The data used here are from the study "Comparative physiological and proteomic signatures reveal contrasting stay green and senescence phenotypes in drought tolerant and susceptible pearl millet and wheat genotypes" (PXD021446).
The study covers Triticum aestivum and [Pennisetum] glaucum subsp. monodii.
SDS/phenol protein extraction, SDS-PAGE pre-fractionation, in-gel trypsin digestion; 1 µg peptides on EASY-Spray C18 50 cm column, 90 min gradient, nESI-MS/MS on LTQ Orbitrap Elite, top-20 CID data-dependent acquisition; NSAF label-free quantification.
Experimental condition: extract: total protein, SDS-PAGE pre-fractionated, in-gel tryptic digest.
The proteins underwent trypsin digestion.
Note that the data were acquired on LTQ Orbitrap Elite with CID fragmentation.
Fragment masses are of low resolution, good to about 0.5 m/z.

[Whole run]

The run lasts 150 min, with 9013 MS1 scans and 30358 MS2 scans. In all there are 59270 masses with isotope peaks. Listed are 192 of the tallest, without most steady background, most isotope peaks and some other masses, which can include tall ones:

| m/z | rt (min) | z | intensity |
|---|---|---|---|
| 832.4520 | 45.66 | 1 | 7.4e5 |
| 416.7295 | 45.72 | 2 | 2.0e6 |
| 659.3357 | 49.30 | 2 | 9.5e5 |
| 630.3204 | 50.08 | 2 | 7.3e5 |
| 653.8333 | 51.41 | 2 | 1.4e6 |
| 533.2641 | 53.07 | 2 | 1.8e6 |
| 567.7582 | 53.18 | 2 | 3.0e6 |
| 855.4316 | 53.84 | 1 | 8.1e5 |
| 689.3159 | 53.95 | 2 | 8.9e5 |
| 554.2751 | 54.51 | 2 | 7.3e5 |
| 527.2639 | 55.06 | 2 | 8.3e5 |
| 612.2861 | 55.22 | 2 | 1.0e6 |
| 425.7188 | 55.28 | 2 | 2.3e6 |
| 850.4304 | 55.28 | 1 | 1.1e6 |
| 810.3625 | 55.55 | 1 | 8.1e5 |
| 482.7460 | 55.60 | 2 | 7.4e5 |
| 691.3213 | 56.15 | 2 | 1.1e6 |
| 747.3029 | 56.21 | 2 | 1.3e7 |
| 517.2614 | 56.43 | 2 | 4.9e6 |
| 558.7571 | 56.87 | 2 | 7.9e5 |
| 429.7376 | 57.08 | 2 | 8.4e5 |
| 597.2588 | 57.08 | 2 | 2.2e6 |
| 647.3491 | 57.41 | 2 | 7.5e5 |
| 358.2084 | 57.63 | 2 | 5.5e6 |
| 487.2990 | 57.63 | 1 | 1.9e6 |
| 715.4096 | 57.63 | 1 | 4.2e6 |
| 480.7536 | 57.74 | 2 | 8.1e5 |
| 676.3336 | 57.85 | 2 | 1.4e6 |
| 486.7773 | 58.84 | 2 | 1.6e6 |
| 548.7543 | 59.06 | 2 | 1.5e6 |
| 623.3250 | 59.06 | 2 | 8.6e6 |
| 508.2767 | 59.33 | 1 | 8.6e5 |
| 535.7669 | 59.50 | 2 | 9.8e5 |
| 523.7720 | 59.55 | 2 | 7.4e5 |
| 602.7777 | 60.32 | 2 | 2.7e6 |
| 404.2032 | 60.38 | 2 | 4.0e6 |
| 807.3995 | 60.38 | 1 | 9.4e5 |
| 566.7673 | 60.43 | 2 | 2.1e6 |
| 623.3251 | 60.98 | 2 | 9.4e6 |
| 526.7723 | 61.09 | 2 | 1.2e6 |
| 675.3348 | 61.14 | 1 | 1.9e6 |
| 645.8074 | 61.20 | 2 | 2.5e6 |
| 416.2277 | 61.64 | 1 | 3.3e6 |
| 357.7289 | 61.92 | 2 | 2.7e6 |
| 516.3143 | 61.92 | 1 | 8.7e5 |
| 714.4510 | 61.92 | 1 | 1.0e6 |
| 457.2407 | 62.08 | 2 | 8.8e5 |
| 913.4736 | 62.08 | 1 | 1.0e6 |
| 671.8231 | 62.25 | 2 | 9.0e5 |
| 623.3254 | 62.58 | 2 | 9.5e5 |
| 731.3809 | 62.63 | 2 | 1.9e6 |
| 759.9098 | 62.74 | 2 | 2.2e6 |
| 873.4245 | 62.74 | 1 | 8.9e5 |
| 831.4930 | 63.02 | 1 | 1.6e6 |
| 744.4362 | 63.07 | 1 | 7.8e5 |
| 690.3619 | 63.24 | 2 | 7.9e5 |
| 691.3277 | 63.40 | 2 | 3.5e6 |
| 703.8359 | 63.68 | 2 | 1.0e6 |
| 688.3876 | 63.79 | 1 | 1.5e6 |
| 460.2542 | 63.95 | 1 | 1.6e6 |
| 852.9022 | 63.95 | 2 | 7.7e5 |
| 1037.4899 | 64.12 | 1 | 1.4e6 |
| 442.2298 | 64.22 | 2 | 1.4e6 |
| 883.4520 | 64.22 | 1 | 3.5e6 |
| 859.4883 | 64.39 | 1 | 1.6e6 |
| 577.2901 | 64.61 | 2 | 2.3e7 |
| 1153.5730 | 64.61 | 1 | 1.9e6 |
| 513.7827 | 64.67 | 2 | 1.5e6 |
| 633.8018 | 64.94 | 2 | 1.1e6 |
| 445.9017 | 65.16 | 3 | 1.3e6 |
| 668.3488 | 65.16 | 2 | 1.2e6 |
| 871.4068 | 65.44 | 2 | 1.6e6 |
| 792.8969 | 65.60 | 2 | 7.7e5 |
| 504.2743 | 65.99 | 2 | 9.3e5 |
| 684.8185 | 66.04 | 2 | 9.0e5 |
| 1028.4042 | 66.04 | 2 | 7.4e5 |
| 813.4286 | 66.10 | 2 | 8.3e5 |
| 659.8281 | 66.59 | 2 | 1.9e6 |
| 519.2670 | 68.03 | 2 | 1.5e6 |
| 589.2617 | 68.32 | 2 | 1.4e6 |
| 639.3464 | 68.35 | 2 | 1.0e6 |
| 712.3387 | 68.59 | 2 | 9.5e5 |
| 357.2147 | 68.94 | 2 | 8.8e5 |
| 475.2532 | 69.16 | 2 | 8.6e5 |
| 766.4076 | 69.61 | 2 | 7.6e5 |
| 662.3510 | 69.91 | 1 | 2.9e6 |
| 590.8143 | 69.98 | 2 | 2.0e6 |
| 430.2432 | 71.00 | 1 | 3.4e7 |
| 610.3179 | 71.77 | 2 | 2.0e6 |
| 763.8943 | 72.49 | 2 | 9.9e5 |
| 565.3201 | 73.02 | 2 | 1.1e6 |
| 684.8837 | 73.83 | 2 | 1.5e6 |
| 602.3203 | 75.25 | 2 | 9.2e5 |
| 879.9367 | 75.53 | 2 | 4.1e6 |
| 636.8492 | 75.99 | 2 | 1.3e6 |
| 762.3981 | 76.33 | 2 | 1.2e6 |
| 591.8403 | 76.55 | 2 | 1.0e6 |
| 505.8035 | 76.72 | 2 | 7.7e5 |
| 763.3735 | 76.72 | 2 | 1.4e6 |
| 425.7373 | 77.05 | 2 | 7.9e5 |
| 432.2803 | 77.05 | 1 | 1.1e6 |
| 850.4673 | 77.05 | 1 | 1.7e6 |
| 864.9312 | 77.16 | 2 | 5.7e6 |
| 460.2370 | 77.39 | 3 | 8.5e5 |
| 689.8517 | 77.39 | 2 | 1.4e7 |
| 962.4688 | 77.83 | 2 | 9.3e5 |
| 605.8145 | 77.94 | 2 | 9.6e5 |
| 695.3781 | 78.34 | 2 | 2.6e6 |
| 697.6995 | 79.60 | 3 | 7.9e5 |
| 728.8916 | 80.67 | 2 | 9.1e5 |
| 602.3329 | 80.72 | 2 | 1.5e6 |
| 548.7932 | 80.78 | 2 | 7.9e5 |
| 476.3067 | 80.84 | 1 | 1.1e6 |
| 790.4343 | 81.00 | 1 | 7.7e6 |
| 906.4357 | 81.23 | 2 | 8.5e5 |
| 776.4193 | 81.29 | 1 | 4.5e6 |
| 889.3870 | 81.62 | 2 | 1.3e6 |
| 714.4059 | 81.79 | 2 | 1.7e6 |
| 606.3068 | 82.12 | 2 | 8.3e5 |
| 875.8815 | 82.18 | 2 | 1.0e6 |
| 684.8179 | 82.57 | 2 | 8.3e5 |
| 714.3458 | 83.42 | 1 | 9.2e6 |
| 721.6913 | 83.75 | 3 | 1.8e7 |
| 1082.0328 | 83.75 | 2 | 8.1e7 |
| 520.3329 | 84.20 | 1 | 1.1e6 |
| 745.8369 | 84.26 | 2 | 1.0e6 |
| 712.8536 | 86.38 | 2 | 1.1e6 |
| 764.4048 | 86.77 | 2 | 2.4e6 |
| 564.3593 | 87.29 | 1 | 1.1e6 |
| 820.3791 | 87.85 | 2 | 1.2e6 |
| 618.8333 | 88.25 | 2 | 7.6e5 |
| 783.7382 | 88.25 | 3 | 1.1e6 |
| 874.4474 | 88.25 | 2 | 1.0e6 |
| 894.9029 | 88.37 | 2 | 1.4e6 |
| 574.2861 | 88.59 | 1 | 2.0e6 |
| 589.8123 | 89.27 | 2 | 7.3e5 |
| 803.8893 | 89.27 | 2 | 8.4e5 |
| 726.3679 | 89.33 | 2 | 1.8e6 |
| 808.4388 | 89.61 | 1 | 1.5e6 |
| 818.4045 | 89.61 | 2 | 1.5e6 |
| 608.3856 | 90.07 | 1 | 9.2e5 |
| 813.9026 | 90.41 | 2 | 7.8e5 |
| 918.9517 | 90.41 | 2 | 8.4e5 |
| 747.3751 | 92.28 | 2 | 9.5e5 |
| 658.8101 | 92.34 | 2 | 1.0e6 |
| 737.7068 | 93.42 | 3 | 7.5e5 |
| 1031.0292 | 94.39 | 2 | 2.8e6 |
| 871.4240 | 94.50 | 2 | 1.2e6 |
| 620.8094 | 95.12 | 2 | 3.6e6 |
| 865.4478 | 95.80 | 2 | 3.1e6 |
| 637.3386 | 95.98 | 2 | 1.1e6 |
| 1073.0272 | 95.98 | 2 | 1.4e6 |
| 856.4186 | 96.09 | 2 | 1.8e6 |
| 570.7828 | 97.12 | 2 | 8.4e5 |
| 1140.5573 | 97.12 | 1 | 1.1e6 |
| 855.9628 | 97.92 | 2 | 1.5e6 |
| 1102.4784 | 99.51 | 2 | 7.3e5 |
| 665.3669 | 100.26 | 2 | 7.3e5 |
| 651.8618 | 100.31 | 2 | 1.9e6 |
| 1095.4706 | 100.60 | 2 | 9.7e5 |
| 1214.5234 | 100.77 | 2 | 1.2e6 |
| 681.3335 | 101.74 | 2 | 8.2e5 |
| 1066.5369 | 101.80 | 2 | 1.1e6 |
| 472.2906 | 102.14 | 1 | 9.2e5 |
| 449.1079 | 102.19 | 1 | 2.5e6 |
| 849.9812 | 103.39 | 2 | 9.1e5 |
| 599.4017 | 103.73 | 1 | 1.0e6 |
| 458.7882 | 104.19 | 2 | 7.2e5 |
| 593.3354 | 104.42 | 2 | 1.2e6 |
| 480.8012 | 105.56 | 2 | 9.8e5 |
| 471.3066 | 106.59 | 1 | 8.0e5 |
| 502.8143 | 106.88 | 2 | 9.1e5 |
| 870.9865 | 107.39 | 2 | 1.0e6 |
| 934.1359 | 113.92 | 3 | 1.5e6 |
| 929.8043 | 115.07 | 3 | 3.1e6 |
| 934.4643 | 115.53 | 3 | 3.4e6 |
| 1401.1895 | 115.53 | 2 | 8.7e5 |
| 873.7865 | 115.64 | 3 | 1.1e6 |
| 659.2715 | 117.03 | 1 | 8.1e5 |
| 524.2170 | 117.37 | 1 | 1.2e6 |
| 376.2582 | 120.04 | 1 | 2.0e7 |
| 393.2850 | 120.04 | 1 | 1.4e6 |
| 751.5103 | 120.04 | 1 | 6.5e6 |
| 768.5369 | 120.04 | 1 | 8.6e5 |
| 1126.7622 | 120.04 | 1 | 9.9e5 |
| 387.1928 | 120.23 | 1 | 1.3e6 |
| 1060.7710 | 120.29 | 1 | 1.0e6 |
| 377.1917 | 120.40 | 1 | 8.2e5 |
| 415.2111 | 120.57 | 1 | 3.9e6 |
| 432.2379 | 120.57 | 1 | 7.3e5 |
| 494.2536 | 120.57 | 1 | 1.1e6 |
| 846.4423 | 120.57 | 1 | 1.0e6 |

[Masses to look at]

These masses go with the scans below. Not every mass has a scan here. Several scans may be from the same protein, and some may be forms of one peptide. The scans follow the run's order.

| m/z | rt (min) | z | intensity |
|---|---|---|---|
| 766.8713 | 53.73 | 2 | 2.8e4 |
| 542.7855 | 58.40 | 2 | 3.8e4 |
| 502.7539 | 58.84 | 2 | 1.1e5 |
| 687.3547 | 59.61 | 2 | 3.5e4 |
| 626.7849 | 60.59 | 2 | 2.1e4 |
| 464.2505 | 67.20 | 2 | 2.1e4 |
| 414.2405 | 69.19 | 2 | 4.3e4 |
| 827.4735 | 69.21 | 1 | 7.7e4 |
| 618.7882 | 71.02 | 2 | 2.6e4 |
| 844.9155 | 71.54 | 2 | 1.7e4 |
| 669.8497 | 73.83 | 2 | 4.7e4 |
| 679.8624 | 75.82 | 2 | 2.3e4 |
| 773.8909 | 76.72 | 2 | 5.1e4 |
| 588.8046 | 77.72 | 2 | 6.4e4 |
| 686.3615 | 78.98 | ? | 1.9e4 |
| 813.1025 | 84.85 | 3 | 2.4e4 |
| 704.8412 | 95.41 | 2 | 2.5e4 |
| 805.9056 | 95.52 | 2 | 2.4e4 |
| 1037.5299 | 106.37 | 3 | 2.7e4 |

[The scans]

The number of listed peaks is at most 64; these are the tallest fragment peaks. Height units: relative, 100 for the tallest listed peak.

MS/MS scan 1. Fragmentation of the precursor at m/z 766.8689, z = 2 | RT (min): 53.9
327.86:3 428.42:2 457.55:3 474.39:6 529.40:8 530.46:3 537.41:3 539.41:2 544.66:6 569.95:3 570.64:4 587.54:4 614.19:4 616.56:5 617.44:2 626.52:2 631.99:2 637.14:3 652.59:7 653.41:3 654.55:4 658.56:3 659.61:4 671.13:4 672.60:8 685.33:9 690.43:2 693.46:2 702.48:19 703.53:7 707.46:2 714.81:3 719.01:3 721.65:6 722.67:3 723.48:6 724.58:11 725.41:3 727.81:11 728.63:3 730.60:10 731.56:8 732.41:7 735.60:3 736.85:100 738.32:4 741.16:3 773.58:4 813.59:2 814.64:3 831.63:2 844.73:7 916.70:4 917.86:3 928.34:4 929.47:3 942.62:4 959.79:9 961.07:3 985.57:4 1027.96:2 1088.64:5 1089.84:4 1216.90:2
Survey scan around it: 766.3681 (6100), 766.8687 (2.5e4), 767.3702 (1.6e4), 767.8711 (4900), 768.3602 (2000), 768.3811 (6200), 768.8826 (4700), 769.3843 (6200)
Match: QTSQEDAADLQK[+43.0058]R
Est. probability: 85%
Explained peaks:
474.39,y3
587.54,y4
702.48,y5
773.58,y6
959.79,y8
1088.64,y9
685.33,y5-NH3
942.62,y8-NH3
703.53,y5 iso1

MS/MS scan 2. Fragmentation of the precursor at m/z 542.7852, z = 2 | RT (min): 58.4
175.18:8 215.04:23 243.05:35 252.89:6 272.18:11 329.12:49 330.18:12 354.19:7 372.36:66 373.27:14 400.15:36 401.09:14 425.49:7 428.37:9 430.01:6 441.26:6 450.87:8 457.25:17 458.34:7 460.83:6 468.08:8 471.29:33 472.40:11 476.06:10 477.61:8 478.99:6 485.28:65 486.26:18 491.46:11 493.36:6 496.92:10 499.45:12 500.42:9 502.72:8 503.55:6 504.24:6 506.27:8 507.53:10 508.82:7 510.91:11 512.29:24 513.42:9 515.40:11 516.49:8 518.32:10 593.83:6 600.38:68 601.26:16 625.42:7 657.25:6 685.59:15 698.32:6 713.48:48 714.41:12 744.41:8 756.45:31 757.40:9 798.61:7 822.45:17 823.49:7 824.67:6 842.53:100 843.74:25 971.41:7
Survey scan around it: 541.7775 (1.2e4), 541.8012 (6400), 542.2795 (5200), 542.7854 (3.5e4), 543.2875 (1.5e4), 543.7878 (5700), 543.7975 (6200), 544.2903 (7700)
Match: IEEIEAAGPR
Est. probability: 99%
Explained peaks:
175.18,y1
272.18,y2
329.12,y3
400.15,y4
471.29,y5
600.38,y6
713.48,y7
842.53,y8
971.41,y9
243.05,b2
372.36,b3
485.28,b4
756.45,b7
354.19,b3-H2O
215.04,a2
457.25,a4
373.27,b3 iso1
472.40,y5 iso1
486.26,b4 iso1
601.26,y6 iso1
714.41,y7 iso1
757.40,b7 iso1

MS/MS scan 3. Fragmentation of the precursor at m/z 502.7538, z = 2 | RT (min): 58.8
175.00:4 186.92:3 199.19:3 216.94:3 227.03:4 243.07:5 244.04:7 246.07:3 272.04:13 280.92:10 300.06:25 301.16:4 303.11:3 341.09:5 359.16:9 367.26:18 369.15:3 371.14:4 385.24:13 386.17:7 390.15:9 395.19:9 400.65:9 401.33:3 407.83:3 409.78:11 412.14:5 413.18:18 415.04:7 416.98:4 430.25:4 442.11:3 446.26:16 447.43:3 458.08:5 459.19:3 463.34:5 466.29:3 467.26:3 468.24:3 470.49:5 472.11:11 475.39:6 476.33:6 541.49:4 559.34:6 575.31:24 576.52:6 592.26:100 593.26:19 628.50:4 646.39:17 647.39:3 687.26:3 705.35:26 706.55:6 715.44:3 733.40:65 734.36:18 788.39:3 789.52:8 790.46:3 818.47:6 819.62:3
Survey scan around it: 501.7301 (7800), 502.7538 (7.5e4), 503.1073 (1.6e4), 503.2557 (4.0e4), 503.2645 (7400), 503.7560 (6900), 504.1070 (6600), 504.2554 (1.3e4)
Match: DGVSAESIAR
Est. probability: 95%
Explained peaks:
246.07,y2
446.26,y4
575.31,y5
646.39,y6
733.40,y7
367.26,y7²⁺
272.04,b3
430.25,b5
559.34,b6
715.44,y7-H2O
412.14,b5-H2O
244.04,a3
359.16,b4 or y3
447.43,y4 iso1
647.39,y6 iso1
734.36,y7 iso1

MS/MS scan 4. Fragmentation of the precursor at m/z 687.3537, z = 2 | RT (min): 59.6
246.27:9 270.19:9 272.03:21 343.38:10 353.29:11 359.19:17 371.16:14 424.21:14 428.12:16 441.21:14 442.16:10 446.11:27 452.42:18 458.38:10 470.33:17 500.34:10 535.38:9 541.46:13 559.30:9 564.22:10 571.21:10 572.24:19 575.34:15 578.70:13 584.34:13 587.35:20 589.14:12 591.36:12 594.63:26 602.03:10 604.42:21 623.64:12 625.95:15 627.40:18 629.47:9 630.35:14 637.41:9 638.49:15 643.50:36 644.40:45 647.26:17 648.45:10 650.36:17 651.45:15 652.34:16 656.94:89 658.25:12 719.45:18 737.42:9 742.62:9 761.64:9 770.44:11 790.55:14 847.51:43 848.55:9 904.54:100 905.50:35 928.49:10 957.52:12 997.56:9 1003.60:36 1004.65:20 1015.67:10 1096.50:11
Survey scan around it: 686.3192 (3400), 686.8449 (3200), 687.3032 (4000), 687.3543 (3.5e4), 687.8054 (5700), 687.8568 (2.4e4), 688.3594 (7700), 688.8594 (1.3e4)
Match: SIAVVGGADGTSPSR
Est. probability: 99%
Explained peaks:
359.19,y3
604.42,y6
719.45,y7
790.55,y8
847.51,y9
904.54,y10
1003.60,y11
470.33,b5
770.44,b9
928.49,b11
1015.67,b12
353.29,b4-H2O
452.42,b5-H2O
637.41,b8-H2O
997.56,b12-H2O
343.38,a4
587.35,y6-NH3 or y13²⁺
848.55,y9 iso1
905.50,y10 iso1
1004.65,y11 iso1

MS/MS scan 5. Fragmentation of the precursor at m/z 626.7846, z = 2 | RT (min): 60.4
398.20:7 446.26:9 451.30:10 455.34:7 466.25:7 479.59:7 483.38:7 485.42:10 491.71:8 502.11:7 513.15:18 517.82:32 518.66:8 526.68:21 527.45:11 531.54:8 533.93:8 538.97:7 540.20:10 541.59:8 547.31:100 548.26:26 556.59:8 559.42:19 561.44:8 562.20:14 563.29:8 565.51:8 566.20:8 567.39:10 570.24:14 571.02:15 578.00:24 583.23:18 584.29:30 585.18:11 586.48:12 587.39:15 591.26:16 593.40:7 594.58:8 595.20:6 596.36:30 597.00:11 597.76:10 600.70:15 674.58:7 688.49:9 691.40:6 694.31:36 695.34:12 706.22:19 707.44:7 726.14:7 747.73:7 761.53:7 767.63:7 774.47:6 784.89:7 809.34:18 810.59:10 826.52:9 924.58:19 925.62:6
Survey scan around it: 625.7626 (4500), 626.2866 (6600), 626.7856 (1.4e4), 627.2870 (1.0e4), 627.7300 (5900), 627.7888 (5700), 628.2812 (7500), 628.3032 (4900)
Match: ISQDDFPQM[+15.9949]R
Est. probability: 99%
Explained peaks:
547.31,y4
694.31,y5
809.34,y6
924.58,y7
570.24,y9²⁺
559.42,b5
706.22,b6
517.82,y8-H2O²⁺
548.26,y4 iso1
695.34,y5 iso1
925.62,y7 iso1

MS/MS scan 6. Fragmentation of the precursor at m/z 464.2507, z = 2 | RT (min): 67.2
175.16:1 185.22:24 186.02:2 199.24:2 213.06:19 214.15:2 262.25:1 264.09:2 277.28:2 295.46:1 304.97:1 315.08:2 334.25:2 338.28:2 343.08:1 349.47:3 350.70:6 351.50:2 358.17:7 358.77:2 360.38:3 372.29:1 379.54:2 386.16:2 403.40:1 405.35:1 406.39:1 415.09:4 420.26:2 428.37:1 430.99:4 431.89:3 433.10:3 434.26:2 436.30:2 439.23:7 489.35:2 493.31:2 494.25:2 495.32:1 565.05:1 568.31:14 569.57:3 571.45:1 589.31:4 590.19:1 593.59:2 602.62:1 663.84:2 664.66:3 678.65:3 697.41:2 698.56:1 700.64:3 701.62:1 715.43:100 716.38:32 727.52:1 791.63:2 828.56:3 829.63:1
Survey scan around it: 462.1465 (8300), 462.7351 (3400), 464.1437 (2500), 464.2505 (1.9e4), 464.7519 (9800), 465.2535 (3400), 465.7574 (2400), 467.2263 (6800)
Match: VIFETYR
Est. probability: 99%
Explained peaks:
439.23,y3
568.31,y4
715.43,y5
828.56,y6
213.06,b2
360.38,b3
697.41,y5-H2O
185.22,a2
698.56,y5-H2O iso1
716.38,y5 iso1
829.63,y6 iso1

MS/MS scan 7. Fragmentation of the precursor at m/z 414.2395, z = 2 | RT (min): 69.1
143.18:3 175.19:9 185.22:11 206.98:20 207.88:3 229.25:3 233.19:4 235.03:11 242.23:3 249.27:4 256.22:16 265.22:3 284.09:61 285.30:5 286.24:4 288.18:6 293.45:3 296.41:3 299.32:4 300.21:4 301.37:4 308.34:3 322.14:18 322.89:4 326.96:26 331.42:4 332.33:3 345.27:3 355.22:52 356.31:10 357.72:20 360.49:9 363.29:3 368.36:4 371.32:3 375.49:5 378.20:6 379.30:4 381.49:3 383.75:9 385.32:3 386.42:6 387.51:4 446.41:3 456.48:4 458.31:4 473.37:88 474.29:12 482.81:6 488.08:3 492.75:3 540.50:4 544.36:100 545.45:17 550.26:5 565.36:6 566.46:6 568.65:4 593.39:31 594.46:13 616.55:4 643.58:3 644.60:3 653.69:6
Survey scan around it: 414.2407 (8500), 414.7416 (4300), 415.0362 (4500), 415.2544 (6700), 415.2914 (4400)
Match: [+42.0106]-AAVAGQLR
Est. probability: 99%
Explained peaks:
175.19,y1
288.18,y2
473.37,y4
544.36,y5
322.14,y6²⁺
357.72,y7²⁺
185.22,b2
284.09,b3
355.22,b4
256.22,a3
356.31,b4 iso1
474.29,y4 iso1
545.45,y5 iso1

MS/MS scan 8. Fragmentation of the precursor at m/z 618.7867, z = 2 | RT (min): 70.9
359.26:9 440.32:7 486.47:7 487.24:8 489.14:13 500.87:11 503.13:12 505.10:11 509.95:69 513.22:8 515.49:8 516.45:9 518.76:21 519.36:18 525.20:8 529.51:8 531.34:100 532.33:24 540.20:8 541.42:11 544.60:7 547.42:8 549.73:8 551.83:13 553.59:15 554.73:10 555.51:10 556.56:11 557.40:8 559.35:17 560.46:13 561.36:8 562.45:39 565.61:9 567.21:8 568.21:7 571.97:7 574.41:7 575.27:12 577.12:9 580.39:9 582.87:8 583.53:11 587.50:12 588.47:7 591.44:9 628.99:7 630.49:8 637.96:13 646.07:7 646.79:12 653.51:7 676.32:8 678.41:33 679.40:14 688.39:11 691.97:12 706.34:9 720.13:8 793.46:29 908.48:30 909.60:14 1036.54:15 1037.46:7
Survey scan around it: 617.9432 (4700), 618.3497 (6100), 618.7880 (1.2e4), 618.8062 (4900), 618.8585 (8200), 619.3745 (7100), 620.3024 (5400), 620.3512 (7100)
Against scan 5, this peptide measures about 16.00 Da lighter. Shared peaks include scan 5's b5 and b6. Shifted by that mass, divided by the ion's charge: that scan's y4 to 531.34, y5 to 678.41, y6 to 793.46, y7 to 908.48, y9²⁺ to 562.45.
Match: ISQDDFPQMR
Est. probability: 99%
Explained peaks:
531.34,y4
678.41,y5
793.46,y6
908.48,y7
1036.54,y8
518.76,y8²⁺
562.45,y9²⁺
559.35,b5
706.34,b6
509.95,y8-H2O²⁺
688.39,b6-H2O
532.33,y4 iso1
679.40,y5 iso1
909.60,y7 iso1
1037.46,y8 iso1

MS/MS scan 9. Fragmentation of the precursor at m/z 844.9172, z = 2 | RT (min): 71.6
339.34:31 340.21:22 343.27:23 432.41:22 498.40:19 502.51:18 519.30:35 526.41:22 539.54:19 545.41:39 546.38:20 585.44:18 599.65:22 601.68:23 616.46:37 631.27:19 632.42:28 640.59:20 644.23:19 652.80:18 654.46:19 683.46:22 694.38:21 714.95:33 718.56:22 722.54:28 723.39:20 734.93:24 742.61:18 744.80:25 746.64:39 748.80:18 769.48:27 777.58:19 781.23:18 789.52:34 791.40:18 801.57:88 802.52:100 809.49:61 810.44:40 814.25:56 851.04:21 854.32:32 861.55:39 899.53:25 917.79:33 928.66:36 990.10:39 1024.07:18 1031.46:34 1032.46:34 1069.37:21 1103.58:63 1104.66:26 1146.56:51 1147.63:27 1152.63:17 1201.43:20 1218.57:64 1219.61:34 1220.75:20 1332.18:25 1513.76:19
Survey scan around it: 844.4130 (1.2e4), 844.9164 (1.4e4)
Match: EINLDNQDNLGESVK selected as M+1
Est. probability: 90%
Explained peaks:
519.30,y5
632.42,y6
746.64,y7
861.55,y8
1103.58,y10
1218.57,y11
585.44,b5
1152.63,b10-NH3
1513.76,a14
1104.66,y10 iso1
1219.61,y11 iso1

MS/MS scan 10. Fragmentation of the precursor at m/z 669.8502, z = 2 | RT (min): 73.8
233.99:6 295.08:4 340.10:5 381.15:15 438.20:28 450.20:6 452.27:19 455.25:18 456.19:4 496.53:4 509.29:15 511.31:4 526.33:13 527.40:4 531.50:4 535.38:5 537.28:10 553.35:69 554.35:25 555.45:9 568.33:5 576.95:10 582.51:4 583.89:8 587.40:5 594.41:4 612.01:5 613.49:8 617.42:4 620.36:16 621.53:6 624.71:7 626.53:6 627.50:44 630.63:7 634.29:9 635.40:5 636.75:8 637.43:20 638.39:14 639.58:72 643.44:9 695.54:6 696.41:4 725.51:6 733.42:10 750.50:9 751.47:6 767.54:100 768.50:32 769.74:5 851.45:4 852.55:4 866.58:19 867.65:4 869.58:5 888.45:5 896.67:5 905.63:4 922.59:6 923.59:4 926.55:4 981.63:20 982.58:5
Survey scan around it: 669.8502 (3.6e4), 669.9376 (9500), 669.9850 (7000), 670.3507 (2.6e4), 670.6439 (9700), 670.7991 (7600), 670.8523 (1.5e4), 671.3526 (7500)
Match: EGK[+43.0058]DVTITAFSK
Est. probability: 65%
Could also be: [+43.0058]-EGKDVTITAFSK - 20%
The doubt is over which residue is modified.
Explained peaks for the first candidate:
381.15,y3
452.27,y4
553.35,y5
767.54,y7
866.58,y8
981.63,y9
576.95,y10²⁺
535.38,y5-H2O
750.50,y7-NH3
455.25,b4-H2O
869.58,b8-H2O
768.50,y7 iso1
867.65,y8 iso1
982.58,y9 iso1

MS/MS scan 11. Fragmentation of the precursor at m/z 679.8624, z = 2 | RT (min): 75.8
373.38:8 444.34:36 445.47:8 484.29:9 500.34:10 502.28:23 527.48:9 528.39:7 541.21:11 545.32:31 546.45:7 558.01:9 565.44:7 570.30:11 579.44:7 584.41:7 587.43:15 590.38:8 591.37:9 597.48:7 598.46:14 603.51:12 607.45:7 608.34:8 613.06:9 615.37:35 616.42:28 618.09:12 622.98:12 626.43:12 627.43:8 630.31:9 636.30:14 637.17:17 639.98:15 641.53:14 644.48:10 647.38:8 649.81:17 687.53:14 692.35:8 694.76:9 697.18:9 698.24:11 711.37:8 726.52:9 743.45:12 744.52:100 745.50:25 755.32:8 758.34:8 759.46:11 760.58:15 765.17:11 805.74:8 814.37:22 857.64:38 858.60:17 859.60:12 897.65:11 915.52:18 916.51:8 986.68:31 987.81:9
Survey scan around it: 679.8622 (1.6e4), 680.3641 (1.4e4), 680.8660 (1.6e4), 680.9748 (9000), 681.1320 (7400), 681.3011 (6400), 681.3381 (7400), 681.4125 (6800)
Match: DSGIEIGAATPISK
Est. probability: 99%
Explained peaks:
444.34,y4
545.32,y5
616.42,y6
687.53,y7
744.52,y8
857.64,y9
986.68,y10
502.28,b5
615.37,b6
743.45,b8
814.37,b9
915.52,b10
598.46,y6-H2O
726.52,y8-H2O
484.29,b5-H2O
597.48,b6-H2O
587.43,a6
445.47,y4 iso1
546.45,y5 iso1
745.50,y8 iso1
858.60,y9 iso1
916.51,b10 iso1
987.81,y10 iso1

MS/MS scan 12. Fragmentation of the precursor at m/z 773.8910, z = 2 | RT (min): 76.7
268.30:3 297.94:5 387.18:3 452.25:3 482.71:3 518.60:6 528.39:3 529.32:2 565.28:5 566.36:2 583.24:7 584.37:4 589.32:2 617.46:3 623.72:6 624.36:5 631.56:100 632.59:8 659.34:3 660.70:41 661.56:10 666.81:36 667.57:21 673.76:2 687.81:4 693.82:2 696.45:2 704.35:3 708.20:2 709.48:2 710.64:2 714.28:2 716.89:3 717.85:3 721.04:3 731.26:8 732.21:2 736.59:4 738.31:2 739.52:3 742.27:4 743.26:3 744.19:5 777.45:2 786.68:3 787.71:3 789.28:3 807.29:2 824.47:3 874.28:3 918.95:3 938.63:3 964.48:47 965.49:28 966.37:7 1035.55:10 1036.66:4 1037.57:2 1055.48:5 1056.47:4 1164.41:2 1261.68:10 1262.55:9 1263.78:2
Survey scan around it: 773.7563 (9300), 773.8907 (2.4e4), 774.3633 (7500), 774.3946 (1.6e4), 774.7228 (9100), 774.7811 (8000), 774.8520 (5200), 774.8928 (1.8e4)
Match: ITAPEAPYSDDVLR
Est. probability: 99%
Explained peaks:
387.18,y3
617.46,y5
704.35,y6
964.48,y8
1035.55,y9
1261.68,y11
631.56,y11²⁺
666.81,y12²⁺
583.24,b6
268.30,b3-H2O
565.28,b6-H2O
566.36,b6-H2O iso1
965.49,y8 iso1
1036.66,y9 iso1
1262.55,y11 iso1

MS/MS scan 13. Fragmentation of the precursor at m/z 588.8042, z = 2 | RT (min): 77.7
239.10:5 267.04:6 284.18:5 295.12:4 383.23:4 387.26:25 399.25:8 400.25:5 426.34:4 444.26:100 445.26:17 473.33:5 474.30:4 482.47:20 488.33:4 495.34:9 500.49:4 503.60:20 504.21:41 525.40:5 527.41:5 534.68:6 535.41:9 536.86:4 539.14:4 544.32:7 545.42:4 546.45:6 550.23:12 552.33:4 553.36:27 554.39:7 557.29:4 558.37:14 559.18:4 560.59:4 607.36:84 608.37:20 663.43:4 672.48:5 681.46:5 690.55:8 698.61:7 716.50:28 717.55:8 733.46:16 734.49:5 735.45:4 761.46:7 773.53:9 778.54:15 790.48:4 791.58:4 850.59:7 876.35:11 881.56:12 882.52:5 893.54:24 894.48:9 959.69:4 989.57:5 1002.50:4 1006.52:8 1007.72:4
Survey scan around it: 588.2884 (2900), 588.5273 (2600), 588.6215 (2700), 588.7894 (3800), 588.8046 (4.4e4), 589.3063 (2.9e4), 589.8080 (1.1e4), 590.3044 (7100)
Match: GLLDK[+43.0058]YGPDR
Est. probability: 90%
Explained peaks:
387.26,y3
444.26,y4
607.36,y5
778.54,y6
893.54,y7
1006.52,y8
504.21,y8²⁺
284.18,b3
399.25,b4
733.46,b6
790.48,b7
1002.50,b9
426.34,y4-H2O
761.46,y6-NH3
876.35,y7-NH3
989.57,y8-NH3
552.33,b5-H2O
553.36,b5-NH3
716.50,b6-NH3
773.53,b7-NH3
445.26,y4 iso1
554.39,b5-NH3 iso1
608.37,y5 iso1
717.55,b6-NH3 iso1
734.49,b6 iso1
894.48,y7 iso1

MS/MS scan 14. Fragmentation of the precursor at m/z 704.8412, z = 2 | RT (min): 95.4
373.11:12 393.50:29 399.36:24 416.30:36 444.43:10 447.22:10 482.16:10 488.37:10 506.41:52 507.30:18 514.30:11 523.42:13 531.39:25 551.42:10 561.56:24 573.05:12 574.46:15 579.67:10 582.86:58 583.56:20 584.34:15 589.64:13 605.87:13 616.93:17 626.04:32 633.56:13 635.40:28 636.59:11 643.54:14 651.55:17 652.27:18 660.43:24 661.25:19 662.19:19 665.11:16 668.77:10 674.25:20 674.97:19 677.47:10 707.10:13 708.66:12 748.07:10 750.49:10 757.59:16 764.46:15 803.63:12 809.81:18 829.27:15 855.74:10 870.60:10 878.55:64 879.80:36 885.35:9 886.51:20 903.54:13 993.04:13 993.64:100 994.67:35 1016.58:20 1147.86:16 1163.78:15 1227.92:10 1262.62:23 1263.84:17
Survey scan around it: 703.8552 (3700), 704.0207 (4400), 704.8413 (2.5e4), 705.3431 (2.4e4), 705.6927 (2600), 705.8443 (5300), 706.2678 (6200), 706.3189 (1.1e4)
Match: DEK[+43.0058]DWGEIFVK
Est. probability: 65%
Could also be: [+43.0058]-DEKDWGEIFVK - 25%
The doubt is over which residue is modified.
Explained peaks for the first candidate:
393.50,y3
506.41,y4
635.40,y5
878.55,y7
993.64,y8
416.30,b3
531.39,b4
903.54,b7
1016.58,b8
1262.62,b10
399.36,b3-NH3
514.30,b4-NH3
488.37,y4-H2O or y8-H2O²⁺
507.30,y4 iso1
636.59,y5 iso1
994.67,y8 iso1

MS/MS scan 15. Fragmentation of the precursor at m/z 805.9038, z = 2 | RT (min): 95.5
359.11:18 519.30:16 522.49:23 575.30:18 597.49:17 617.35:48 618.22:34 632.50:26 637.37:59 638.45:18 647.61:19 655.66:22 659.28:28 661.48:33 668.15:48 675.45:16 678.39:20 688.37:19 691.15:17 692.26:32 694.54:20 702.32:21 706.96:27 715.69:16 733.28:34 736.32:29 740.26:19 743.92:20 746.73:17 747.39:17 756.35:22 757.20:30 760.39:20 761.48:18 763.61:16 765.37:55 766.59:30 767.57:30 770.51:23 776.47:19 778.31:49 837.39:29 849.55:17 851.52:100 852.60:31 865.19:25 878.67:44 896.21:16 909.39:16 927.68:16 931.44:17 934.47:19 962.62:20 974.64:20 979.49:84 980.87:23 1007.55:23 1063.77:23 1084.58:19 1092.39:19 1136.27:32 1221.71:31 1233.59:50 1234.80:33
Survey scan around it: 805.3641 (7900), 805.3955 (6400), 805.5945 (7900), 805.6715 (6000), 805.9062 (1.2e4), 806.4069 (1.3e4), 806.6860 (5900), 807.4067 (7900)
Match: IFEELQDVDYLAR
Est. probability: 99%
Explained peaks:
522.49,y4
637.37,y5
736.32,y6
851.52,y7
979.49,y8
1221.71,y10
519.30,b4
632.50,b5
760.39,b6
974.64,b8
638.45,y5 iso1
852.60,y7 iso1

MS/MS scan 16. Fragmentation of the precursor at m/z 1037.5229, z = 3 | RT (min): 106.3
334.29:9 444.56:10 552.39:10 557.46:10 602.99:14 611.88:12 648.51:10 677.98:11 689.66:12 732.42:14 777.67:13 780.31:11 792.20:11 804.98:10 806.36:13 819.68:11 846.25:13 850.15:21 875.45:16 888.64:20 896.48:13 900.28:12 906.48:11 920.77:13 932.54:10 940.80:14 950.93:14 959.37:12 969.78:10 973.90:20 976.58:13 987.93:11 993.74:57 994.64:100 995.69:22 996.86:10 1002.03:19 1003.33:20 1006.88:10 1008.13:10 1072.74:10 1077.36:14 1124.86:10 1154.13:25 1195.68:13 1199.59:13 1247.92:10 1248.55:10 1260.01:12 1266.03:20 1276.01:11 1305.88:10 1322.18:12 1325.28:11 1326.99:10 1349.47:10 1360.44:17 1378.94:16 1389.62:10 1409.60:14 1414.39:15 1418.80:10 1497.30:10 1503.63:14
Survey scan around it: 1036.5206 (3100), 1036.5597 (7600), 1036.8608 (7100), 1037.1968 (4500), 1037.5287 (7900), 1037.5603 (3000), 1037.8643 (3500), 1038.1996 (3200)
Match: unidentified

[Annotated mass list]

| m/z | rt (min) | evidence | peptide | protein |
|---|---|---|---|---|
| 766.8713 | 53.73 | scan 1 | QTSQEDAADLQK[+43.0058]R | Tudor domain-containing protein (A0A3B6SEU8) |
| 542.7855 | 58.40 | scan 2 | IEEIEAAGPR | Uncharacterized protein (A0A3B6LV73) |
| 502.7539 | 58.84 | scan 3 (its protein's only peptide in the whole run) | DGVSAESIAR | Protein transport protein SEC23 (A0A3B6HYF8) (rests on one peptide) |
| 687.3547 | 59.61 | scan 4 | SIAVVGGADGTSPSR | PITH domain-containing protein (A0A9R1FJD9) |
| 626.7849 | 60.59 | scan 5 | ISQDDFPQM[+15.9949]R | Tudor domain-containing protein (A0A3B6SEU8) |
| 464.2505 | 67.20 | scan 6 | VIFETYR | aldehyde oxidase (A0A3B6TYR9) |
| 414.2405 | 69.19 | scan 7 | [+42.0106]-AAVAGQLR | Tudor domain-containing protein (A0A3B6SEU8) |
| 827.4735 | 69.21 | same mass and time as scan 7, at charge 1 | [+42.0106]-AAVAGQLR | Tudor domain-containing protein (A0A3B6SEU8) |
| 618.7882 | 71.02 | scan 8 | ISQDDFPQMR | Tudor domain-containing protein (A0A3B6SEU8) |
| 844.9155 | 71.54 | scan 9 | EINLDNQDNLGESVK selected as M+1 | a variant or close relative of Tudor domain-containing protein (A0A3B6SEU8) |
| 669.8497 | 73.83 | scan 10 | EGK[+43.0058]DVTITAFSK (site uncertain) | Pyruvate dehydrogenase E1 component subunit beta (A0A3B6KJM3) |
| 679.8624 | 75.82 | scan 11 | DSGIEIGAATPISK | aldehyde oxidase (A0A3B6TYR9) |
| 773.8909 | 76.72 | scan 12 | ITAPEAPYSDDVLR | Tudor domain-containing protein (A0A3B6SEU8) |
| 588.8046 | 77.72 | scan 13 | GLLDK[+43.0058]YGPDR | Pyruvate dehydrogenase E1 component subunit beta (A0A3B6KJM3) |
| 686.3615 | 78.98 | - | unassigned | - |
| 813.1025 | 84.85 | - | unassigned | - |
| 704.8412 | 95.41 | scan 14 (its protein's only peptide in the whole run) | DEK[+43.0058]DWGEIFVK (site uncertain) | O-methyltransferase ZRP4 (A0A9R1LDM9) (rests on one peptide) |
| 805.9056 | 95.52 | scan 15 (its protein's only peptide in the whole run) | IFEELQDVDYLAR | START domain-containing protein (A0A3B6RSH3) (rests on one peptide) |
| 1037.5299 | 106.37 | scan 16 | unassigned | - |

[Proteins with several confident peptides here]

- Scans 1, 5, 7, 8, 9 and 12: 5 peptides of Tudor domain-containing protein (LOC123156959, A0A3B6SEU8, Triticum aestivum) or of its close relatives.
- Scans 6 and 11: 2 peptides of aldehyde oxidase (LOC123166651, A0A3B6TYR9, Triticum aestivum). These scans cover residues 309-322 and 437-443 of its 1357 residues.
- Scans 10 and 13: 2 peptides of Pyruvate dehydrogenase E1 component subunit beta (LOC123104335, A0A3B6KJM3, Triticum aestivum). These scans cover residues 82-91 and 243-254 of its 376 residues.